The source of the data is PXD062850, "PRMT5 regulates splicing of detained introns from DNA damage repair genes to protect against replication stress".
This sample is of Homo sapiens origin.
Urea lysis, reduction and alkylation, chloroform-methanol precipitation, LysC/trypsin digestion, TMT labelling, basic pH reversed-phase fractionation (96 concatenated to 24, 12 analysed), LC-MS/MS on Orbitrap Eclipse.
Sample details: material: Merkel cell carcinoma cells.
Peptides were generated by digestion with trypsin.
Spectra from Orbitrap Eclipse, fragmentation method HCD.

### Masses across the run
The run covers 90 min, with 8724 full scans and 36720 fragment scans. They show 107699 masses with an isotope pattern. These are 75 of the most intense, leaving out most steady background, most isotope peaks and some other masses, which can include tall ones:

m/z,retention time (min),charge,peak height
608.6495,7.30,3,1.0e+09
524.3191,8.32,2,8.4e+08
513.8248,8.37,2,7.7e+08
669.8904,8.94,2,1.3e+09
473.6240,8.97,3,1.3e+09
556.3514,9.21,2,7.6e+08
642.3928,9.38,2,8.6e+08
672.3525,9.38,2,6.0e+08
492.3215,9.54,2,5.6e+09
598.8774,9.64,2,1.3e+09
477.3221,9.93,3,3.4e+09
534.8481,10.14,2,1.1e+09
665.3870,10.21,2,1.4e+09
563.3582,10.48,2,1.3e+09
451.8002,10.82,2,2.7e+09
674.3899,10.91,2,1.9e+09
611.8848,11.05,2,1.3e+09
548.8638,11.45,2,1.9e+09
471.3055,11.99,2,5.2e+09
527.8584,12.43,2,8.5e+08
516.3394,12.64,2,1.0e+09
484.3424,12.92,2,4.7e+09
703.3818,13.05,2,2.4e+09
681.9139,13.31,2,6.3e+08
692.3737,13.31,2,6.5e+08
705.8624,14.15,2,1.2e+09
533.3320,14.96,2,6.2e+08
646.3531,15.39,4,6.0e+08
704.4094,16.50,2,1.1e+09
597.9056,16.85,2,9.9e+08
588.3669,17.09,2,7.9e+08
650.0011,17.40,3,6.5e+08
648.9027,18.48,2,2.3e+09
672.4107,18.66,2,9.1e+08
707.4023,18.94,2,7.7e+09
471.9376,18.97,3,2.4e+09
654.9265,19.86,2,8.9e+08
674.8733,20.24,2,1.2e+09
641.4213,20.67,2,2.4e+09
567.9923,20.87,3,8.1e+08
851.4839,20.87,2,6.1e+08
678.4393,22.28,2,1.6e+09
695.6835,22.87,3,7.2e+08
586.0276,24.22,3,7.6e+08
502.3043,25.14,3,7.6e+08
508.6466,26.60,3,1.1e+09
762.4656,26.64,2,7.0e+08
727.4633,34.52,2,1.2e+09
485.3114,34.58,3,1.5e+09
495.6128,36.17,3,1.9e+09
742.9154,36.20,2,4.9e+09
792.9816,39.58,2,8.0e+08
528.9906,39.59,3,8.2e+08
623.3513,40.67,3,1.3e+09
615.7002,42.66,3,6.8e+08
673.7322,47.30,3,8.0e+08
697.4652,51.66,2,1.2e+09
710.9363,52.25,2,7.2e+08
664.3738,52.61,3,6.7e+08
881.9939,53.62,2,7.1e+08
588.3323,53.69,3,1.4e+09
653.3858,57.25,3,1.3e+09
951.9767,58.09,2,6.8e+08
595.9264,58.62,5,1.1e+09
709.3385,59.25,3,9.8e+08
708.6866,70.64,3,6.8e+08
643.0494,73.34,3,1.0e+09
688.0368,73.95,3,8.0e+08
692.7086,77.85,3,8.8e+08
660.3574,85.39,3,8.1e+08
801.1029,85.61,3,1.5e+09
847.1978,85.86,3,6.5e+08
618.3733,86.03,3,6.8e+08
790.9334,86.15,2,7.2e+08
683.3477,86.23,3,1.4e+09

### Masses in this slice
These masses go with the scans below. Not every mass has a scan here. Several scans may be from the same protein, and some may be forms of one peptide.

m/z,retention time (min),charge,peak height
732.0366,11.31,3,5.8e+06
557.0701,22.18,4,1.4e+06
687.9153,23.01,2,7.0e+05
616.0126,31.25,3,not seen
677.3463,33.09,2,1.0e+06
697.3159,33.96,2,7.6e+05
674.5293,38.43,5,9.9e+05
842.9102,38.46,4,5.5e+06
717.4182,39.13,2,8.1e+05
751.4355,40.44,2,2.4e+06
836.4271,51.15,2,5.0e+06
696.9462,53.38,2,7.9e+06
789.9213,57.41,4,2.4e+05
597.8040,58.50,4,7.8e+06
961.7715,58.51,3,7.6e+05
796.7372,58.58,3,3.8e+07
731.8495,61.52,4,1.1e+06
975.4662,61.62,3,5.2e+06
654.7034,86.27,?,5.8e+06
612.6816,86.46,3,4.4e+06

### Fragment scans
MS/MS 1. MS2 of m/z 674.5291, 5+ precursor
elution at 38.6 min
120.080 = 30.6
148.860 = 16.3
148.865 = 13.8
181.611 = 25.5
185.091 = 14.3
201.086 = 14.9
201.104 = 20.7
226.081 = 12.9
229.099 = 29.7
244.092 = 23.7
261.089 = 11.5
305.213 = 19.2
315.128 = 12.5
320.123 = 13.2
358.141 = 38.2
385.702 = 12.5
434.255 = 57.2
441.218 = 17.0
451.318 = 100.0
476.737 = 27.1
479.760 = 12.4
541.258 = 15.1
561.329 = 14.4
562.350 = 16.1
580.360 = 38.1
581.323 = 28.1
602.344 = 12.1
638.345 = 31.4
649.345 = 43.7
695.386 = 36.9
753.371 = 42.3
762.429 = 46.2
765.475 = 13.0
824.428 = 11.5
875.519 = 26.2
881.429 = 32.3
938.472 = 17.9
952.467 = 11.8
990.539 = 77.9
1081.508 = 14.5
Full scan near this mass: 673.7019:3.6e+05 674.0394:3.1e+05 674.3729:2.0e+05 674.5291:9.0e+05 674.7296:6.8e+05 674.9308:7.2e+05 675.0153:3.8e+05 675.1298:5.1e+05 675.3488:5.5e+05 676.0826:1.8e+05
Shortlist:
1. [TMTpro]-EFGDQAEAAQDATLTTTTFQNEDEK[TMTpro] (almost certain)
Source protein: Condensin complex subunit 3 (NCAPG, Q9BPX3)
Peak annotations: imm. F = 120.080, int(AE) = 201.086, int(DQ) = 244.092, tag ion = 305.213, int(DQA) = 315.128, int(FGD) = 320.123, b1 = 434.255, y1 = 451.318, y2-18 = 562.350, y2 = 580.360, b2 = 581.323, b3 = 638.345, y3 = 695.386, b4 = 753.371, y4 = 824.428, b5 = 881.429, y5 = 938.472, b6 = 952.467, b7 = 1081.508

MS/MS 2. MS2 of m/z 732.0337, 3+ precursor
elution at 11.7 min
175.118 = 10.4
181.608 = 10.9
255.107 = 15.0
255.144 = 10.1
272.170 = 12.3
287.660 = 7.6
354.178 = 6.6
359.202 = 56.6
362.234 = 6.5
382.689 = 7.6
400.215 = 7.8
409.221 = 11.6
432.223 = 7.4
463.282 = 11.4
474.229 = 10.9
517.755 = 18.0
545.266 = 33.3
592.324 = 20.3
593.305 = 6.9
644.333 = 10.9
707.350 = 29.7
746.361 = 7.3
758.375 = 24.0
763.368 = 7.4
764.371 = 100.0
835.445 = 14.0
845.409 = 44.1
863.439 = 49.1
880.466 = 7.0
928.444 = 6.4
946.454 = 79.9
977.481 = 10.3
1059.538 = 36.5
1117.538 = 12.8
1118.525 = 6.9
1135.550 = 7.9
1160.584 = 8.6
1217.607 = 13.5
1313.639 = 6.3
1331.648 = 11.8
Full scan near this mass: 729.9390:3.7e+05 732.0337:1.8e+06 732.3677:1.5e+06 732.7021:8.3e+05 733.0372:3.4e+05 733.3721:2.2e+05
Shortlist:
1. [TMTpro]-GTEN[Deamidated]GVNGTLTSNVADSPR (almost certain)
Source protein: Translocating chain-associated membrane protein 1 (TRAM1, Q15629)
Peak annotations: y1 = 175.118, y2-17 = 255.144, y2 = 272.170, y3 = 359.202, b1 = 362.234, b2 = 463.282, y4 = 474.229, y5 = 545.266, b3 = 592.324, y6 = 644.333, b4 = 707.350, b5-18 = 746.361, y7 = 758.375, b5 = 764.371, a6 = 835.445, y8 = 845.409, b6 = 863.439, y9-18 = 928.444, y9 = 946.454, b7 = 977.481, y10 = 1059.538, b9-18 = 1117.538, b9-17 = 1118.525, b9 = 1135.550, y11 = 1160.584, y12 = 1217.607, y13-18 = 1313.639, y13 = 1331.648

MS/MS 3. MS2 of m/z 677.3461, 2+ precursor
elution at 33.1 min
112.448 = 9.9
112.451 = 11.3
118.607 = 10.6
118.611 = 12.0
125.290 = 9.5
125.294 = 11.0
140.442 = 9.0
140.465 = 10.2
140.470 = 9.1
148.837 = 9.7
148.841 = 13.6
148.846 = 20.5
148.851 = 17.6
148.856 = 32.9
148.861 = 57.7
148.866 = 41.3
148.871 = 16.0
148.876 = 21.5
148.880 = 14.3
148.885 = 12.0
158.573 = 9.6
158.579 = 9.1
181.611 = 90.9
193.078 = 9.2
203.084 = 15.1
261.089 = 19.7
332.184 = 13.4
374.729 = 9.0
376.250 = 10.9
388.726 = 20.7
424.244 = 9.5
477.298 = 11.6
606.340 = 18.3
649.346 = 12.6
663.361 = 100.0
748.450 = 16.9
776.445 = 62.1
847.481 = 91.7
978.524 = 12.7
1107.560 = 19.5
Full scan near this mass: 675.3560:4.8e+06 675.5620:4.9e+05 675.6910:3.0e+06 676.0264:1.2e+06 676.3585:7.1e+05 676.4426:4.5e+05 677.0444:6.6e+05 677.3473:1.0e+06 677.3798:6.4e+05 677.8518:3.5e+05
Shortlist:
1. [TMTpro]-ATEGIAMEID (almost certain)
Source protein: Paired amphipathic helix protein Sin3a (SIN3A, Q96ST3)
Peak annotations: b1 = 376.250, b2 = 477.298, b3 = 606.340, b4 = 663.361, a5 = 748.450, b5 = 776.445, b6 = 847.481, b7 = 978.524, b8 = 1107.560

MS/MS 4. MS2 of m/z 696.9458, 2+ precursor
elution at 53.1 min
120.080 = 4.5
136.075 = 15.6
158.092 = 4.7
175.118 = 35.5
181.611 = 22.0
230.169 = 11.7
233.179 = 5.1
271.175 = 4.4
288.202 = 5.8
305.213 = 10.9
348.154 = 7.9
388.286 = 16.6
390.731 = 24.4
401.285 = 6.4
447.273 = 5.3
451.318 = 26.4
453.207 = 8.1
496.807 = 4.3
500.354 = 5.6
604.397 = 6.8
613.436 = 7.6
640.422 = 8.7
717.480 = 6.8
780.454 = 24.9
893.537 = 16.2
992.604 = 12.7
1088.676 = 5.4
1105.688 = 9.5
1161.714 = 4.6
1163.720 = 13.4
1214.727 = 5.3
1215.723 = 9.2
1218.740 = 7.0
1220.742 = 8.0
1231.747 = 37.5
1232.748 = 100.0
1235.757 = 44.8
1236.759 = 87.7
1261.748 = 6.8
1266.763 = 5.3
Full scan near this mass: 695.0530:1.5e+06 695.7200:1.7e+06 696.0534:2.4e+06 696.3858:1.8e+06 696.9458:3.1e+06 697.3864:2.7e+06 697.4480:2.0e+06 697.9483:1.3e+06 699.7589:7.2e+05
Shortlist:
1. [Acetyl]-AAYK[TMTpro]LVLIR (almost certain)
Source protein: Phosphoglycerate mutase 1 (PGAM1, P18669) (or a close relative)
Peak annotations: imm. Y = 136.075, y1-17 = 158.092, y1 = 175.118, y2-17 = 271.175, y2 = 288.202, tag ion = 305.213, b3 = 348.154, b4^2+ = 390.731, y3 = 401.285, b5^2+ = 447.273, b6^2+ = 496.807, y4 = 500.354, y5 = 613.436, y8^2+ = 640.422, b4 = 780.454, b5 = 893.537, b6 = 992.604, b7 = 1105.688

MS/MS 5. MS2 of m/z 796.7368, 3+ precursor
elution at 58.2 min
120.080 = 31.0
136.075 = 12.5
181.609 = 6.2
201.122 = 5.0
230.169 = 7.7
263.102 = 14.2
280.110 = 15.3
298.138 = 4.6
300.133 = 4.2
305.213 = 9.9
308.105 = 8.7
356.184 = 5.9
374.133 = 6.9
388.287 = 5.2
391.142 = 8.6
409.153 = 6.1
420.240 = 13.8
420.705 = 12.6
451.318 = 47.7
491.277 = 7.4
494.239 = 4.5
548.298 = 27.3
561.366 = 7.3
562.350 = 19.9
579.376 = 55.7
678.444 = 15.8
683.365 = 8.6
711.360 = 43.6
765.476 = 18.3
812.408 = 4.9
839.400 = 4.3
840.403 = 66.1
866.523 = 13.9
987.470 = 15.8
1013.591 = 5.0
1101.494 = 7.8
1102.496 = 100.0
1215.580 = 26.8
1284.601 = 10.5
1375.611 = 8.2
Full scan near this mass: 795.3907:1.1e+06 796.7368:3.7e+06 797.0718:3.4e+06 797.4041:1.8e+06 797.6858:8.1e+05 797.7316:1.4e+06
Shortlist:
1. [TMTpro]-DAGYEFDIC[Carbamidomethyl]FTSVQK[TMTpro] (almost certain)
Source protein: Phosphoglycerate mutase 1 (PGAM1, P18669)
Peak annotations: imm. F = 120.080, imm. Y = 136.075, int(FD) = 263.102, int(C[Carbamidomethyl]F-28) = 280.110, tag ion = 305.213, int(C[Carbamidomethyl]F) = 308.105, int(C[Carbamidomethyl]FT-18) = 391.142, int(C[Carbamidomethyl]FT) = 409.153, b1 = 420.240, y1 = 451.318, b2 = 491.277, b3 = 548.298, y2-18 = 561.366, y2-17 = 562.350, y2 = 579.376, y3 = 678.444, a4 = 683.365, b4 = 711.360, y4 = 765.476, a5 = 812.408, b5 = 840.403, y5 = 866.523, b6 = 987.470, y6 = 1013.591, b7 = 1102.496, b8 = 1215.580, b9 = 1375.611

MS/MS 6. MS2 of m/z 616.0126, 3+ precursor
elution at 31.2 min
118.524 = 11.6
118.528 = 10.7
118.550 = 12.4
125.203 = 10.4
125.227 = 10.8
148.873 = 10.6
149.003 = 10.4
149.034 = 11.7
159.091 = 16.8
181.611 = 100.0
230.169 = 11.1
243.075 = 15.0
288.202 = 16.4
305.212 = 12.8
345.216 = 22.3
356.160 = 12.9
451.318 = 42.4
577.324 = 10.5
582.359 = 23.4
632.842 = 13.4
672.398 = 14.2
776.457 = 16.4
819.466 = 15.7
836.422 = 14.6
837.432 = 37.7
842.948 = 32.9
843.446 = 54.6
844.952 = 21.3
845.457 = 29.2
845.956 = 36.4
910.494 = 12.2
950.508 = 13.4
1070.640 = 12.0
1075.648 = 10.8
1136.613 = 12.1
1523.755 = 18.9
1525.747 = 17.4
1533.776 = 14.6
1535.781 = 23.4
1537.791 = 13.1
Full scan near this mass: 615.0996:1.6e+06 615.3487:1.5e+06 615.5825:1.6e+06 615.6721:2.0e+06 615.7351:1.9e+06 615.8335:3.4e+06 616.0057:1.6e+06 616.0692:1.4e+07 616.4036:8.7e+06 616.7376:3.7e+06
Shortlist:
1. [TMTpro]-RVEFWNQMK[TMTpro] (almost certain)
Source protein: Transmembrane protein 101 (TMEM101, Q96IK0)
Peak annotations: imm. W = 159.091, tag ion = 305.212, b3^2+ = 345.216, y1 = 451.318, y2 = 582.359, b7^2+ = 632.842, b3-17 = 672.398, b4-17 = 819.466, b6 = 1136.613

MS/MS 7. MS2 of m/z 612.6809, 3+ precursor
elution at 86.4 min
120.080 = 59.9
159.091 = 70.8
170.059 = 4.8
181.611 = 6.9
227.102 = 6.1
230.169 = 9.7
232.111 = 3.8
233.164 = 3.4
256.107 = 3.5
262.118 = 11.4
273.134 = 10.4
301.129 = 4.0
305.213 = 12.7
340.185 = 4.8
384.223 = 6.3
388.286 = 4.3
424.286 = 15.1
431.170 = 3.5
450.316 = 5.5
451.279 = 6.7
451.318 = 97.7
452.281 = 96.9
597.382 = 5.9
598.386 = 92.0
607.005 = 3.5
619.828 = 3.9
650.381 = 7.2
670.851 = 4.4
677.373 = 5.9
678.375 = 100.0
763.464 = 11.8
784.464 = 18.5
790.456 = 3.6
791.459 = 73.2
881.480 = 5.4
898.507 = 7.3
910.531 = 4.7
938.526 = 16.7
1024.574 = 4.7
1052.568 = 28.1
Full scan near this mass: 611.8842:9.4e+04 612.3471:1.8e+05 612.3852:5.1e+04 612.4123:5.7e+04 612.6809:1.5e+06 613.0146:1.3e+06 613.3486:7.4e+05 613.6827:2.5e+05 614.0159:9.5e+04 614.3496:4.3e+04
Shortlist:
1. [TMTpro]-FPELFNWFK[TMTpro] (almost certain)
Source protein: Paired amphipathic helix protein Sin3a (SIN3A, Q96ST3)
Peak annotations: imm. F = 120.080, imm. W = 159.091, int(PE) = 227.102, int(FN) = 262.118, int(NW-28) = 273.134, int(NW) = 301.129, tag ion = 305.213, int(PEL) = 340.185, y3-17^2+ = 384.223, a1 = 424.286, y1 = 451.318, b1 = 452.281, y2 = 598.386, parent-17^3+ = 607.005, a3 = 650.381, b3 = 678.375, a4 = 763.464, y3 = 784.464, b4 = 791.459, y4-17 = 881.480, y4 = 898.507, a5 = 910.531, b5 = 938.526, a6 = 1024.574, b6 = 1052.568

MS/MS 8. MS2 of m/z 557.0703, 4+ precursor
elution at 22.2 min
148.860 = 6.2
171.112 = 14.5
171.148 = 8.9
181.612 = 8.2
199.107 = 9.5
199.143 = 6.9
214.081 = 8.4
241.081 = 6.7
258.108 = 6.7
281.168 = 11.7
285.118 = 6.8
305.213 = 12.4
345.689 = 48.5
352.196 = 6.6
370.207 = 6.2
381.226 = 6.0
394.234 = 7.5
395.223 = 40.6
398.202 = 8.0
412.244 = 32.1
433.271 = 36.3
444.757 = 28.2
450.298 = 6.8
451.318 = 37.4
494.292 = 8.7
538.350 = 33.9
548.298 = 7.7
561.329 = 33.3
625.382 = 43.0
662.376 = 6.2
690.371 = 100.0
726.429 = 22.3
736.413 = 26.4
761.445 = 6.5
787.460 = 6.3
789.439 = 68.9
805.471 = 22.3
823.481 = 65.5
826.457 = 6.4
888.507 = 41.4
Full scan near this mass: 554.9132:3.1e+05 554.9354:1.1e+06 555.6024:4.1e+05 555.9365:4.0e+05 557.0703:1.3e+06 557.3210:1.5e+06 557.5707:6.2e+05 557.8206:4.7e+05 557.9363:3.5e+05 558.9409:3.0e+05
Shortlist:
1. [TMTpro]-QQEVVVAGSSLPTSSK[TMTpro] (almost certain)
Source protein: Golgi resident protein GCP60 (ACBD3, Q9H3P7)
Peak annotations: int(VA) = 171.112, int(VV-28) = 171.148, int(PT) = 199.107, int(VV) = 199.143, int(QE) = 258.108, tag ion = 305.213, y5^2+ = 412.244, b1 = 433.271, y1 = 451.318, y2 = 538.350, b2 = 561.329, y3 = 625.382, a3 = 662.376, b3 = 690.371, y4 = 726.429, a4 = 761.445, b4 = 789.439, y5-18 = 805.471, y5 = 823.481, b5 = 888.507

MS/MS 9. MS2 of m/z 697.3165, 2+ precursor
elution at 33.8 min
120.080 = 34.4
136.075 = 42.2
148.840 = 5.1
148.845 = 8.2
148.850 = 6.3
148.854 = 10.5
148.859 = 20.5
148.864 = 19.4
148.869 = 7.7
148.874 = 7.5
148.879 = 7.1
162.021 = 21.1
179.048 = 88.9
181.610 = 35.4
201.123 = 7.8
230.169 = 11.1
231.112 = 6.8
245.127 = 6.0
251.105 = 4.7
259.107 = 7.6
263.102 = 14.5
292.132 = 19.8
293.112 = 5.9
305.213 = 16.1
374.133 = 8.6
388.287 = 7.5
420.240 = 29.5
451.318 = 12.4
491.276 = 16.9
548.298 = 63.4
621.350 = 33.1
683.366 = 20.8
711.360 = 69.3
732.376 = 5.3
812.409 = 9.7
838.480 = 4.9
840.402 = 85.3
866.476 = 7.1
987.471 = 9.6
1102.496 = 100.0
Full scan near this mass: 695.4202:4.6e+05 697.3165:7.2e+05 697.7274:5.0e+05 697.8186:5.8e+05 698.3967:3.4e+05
Compared with scan 5, this peptide measures about 994.57 Da lighter. Shared peaks include that scan's b1, b2, b3, b4, b5, b6 and b7.
Shortlist:
1. [TMTpro]-DAGYEFDIC[Carbamidomethyl] (almost certain)
Source protein: Phosphoglycerate mutase 1 (PGAM1, P18669) (or a close relative)
Peak annotations: imm. F = 120.080, imm. Y = 136.075, y1 = 179.048, int(FD) = 263.102, y2 = 292.132, int(YE) = 293.112, tag ion = 305.213, b1 = 420.240, b2 = 491.276, b3 = 548.298, a4 = 683.366, b4 = 711.360, a5 = 812.409, b5 = 840.402, b6 = 987.471, b7 = 1102.496

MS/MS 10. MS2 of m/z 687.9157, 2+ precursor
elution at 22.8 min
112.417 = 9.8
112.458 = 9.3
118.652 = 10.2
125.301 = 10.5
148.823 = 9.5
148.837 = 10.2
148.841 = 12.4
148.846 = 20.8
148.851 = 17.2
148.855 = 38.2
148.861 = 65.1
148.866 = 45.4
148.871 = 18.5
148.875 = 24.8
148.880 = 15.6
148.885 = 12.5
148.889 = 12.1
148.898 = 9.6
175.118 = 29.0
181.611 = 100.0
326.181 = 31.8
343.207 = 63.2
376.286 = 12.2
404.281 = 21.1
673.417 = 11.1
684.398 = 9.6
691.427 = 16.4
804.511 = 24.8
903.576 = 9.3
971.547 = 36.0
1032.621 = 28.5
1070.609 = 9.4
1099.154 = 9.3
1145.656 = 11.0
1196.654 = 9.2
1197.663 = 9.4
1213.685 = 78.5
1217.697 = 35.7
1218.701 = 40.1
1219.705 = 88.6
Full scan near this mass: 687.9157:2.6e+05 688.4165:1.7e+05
Shortlist:
1. [TMTpro]-VSTVLVEPAR (almost certain)
Source protein: F-box only protein 30 (FBXO30, Q8TB52)
Peak annotations: y1 = 175.118, y3-17 = 326.181, y3 = 343.207, a1 = 376.286, b1 = 404.281, b4-18 = 673.417, y6 = 684.398, b4 = 691.427, b5 = 804.511, b6 = 903.576, y9 = 971.547, b7 = 1032.621

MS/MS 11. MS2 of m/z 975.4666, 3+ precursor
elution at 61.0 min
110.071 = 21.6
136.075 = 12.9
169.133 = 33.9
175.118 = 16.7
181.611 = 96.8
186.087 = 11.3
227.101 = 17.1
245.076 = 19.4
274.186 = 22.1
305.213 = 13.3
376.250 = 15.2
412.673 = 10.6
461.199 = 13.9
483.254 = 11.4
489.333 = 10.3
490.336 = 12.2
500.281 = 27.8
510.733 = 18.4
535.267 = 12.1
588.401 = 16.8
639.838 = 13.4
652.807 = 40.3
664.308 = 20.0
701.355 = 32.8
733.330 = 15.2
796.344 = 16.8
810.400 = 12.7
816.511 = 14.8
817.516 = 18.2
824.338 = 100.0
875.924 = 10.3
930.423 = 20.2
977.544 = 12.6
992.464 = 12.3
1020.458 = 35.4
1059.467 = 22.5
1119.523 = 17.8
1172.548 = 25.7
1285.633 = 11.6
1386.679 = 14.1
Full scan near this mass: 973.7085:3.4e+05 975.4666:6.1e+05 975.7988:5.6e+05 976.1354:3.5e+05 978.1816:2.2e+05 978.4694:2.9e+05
Shortlist:
1. [TMTpro]-DDEC[Carbamidomethyl]PVVNAYATLIENDSNPEVR (almost certain)
Source protein: Condensin complex subunit 3 (NCAPG, Q9BPX3)
Peak annotations: imm. Y = 136.075, y1 = 175.118, int(NA) = 186.087, int(PE) = 227.101, int(DE) = 245.076, y2 = 274.186, tag ion = 305.213, y4-17 = 483.254, y4 = 500.281, b2 = 535.267, b3 = 664.308, y6 = 701.355, a4 = 796.344, b4 = 824.338, y8 = 930.423, a6 = 992.464, b6 = 1020.458, y9 = 1059.467, b7 = 1119.523, y10 = 1172.548, y11 = 1285.633, y12 = 1386.679

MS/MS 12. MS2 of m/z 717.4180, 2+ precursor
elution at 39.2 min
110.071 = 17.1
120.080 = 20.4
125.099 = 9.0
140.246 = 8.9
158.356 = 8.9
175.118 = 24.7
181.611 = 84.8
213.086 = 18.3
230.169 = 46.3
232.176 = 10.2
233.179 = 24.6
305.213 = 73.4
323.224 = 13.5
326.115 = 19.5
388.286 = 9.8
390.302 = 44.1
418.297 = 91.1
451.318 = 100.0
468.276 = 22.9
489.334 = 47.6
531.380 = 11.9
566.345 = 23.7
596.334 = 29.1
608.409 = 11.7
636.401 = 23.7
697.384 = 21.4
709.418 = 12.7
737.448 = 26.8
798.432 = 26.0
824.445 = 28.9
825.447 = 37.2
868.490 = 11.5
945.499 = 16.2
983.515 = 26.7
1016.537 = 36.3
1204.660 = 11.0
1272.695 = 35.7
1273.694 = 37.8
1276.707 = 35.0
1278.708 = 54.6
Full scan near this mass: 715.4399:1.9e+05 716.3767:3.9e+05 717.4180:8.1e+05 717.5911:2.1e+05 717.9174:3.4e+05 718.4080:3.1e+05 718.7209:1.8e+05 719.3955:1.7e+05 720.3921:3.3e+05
Shortlist:
1. [TMTpro]-IAFTMDK[TMTpro] (almost certain)
Source protein: Paired amphipathic helix protein Sin3a (SIN3A, Q96ST3)
Peak annotations: imm. F = 120.080, tag ion = 305.213, a1 = 390.302, b1 = 418.297, y1 = 451.318, b2 = 489.334, y2 = 566.345, a3 = 608.409, b3 = 636.401, y3 = 697.384, b4 = 737.448, y4 = 798.432, b5 = 868.490, y5 = 945.499, b6 = 983.515, y6 = 1016.537

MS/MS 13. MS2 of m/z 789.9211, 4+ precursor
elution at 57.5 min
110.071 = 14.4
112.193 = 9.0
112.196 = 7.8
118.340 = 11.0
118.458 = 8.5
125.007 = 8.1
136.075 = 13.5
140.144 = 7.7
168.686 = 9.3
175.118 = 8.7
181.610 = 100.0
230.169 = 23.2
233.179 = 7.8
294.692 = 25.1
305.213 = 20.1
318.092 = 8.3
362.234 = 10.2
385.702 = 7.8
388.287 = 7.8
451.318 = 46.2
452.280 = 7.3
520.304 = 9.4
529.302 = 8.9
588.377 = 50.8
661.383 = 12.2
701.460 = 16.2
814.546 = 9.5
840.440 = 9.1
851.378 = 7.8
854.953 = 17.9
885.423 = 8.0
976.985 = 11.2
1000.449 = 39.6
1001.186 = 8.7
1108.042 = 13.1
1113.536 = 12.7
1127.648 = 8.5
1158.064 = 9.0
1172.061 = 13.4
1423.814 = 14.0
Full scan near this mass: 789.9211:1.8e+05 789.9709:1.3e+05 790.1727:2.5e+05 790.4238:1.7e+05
Shortlist:
1. [TMTpro]-GASYSDDIYK[TMTpro]EDFNELLHK[TMTpro] (almost certain)
Source protein: WD repeat-containing protein 17 (WDR17, Q8IZU2)
Peak annotations: imm. H = 110.071, imm. Y = 136.075, y2^2+ = 294.692, tag ion = 305.213, int(SDD) = 318.092, b1 = 362.234, y1 = 451.318, b3 = 520.304, y2 = 588.377, y3 = 701.460, y4 = 814.546, int(YK[TMTpro]ED) = 840.440, b10^2+ = 854.953, b6 = 885.423, b12^2+ = 976.985, b7 = 1000.449, b8 = 1113.536, b15^2+ = 1172.061

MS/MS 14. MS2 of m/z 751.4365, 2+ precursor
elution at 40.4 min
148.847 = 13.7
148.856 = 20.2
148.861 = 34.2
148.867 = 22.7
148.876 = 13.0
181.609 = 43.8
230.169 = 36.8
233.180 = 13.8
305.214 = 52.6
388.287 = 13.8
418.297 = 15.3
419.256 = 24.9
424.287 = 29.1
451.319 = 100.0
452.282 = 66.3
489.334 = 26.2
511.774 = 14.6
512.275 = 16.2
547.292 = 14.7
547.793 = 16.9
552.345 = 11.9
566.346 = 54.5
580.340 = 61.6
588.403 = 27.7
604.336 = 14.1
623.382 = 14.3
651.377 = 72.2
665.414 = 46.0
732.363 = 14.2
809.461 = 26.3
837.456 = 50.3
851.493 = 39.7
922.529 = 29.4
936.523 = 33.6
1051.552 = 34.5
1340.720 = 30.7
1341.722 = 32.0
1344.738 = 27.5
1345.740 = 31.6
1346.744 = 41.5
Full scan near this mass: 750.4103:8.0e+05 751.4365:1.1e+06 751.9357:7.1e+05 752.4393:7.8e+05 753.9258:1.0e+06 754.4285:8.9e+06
Shortlist:
1. [TMTpro]-FQAWVDK[TMTpro] (almost certain)
Source protein: Paired amphipathic helix protein Sin3a (SIN3A, Q96ST3)
Peak annotations: tag ion = 305.214, a1 = 424.287, y1 = 451.319, b1 = 452.282, a2 = 552.345, y2 = 566.346, b2 = 580.340, a3 = 623.382, b3 = 651.377, y3 = 665.414, a4 = 809.461, b4 = 837.456, y4 = 851.493, y5 = 922.529, b5 = 936.523, b6 = 1051.552

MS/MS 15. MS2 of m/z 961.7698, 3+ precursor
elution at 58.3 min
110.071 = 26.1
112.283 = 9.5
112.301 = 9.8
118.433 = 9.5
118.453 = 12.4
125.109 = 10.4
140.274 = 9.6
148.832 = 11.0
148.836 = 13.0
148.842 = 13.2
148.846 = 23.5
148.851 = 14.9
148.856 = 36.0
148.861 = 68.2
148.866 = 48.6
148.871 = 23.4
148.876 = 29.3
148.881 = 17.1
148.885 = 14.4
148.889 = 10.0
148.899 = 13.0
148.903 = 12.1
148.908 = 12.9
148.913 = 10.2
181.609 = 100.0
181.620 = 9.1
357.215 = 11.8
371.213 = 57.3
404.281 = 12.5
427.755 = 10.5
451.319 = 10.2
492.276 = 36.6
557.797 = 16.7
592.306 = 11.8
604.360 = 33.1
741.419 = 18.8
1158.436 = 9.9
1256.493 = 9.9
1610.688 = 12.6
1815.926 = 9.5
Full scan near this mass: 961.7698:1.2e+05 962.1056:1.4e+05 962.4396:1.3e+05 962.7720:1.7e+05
Shortlist:
1. [TMTpro]-VAEHLEMC[Carbamidomethyl]PASVVC[Carbamidomethyl]C[Carbamidomethyl]TMEWNR (highly likely)
Source protein: F-box only protein 30 (FBXO30, Q8TB52)
Peak annotations: imm. H = 110.071, b4^2+ = 371.213, b1 = 404.281, b5^2+ = 427.755, b6^2+ = 492.276, b7^2+ = 557.797, b3 = 604.360, b4 = 741.419

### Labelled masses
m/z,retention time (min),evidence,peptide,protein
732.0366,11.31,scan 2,[TMTpro]-GTEN[Deamidated]GVNGTLTSNVADSPR,TRAM1
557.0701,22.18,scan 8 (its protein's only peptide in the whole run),[TMTpro]-QQEVVVAGSSLPTSSK[TMTpro],ACBD3 (rests on one peptide)
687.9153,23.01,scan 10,[TMTpro]-VSTVLVEPAR,FBXO30
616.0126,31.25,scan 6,[TMTpro]-RVEFWNQMK[TMTpro],TMEM101
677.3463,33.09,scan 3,[TMTpro]-ATEGIAMEID,SIN3A
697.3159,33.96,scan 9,[TMTpro]-DAGYEFDIC[Carbamidomethyl],PGAM1 (or a close relative)
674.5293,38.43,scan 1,[TMTpro]-EFGDQAEAAQDATLTTTTFQNEDEK[TMTpro],NCAPG
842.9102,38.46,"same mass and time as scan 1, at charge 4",[TMTpro]-EFGDQAEAAQDATLTTTTFQNEDEK[TMTpro],NCAPG
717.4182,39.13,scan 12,[TMTpro]-IAFTMDK[TMTpro],SIN3A
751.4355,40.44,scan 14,[TMTpro]-FQAWVDK[TMTpro],SIN3A
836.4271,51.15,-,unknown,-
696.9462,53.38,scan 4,[Acetyl]-AAYK[TMTpro]LVLIR,PGAM1 (or a close relative)
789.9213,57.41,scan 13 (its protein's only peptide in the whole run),[TMTpro]-GASYSDDIYK[TMTpro]EDFNELLHK[TMTpro],WDR17 (rests on one peptide)
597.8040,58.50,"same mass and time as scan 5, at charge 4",[TMTpro]-DAGYEFDIC[Carbamidomethyl]FTSVQK[TMTpro],PGAM1
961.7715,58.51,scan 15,[TMTpro]-VAEHLEMC[Carbamidomethyl]PASVVC[Carbamidomethyl]C[Carbamidomethyl]TMEWNR,FBXO30
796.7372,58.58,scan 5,[TMTpro]-DAGYEFDIC[Carbamidomethyl]FTSVQK[TMTpro],PGAM1
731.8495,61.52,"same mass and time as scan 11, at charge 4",[TMTpro]-DDEC[Carbamidomethyl]PVVNAYATLIENDSNPEVR,NCAPG
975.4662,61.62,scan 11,[TMTpro]-DDEC[Carbamidomethyl]PVVNAYATLIENDSNPEVR,NCAPG
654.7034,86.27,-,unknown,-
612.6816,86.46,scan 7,[TMTpro]-FPELFNWFK[TMTpro],SIN3A

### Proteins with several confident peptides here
- Scans 1 and 11: 2 peptides of Condensin complex subunit 3 (NCAPG, Q9BPX3). These scans cover residues 174-196 and 900-924 of its 1015 residues.
- Scans 3, 7, 12 and 14: 4 peptides of Paired amphipathic helix protein Sin3a (SIN3A, Q96ST3). These scans cover residues 511-519, 538-547, 993-999 and 1210-1216 of its 1273 residues.
- Scans 4, 5 and 9: 3 peptides of Phosphoglycerate mutase 1 (PGAM1, P18669). These scans cover residues 2-10 and 47-61 of its 254 residues. 2 of the peptides could also come from a close relative.
- Scans 10 and 15: 2 peptides of F-box only protein 30 (FBXO30, Q8TB52). These scans cover residues 76-96 and 593-602 of its 745 residues.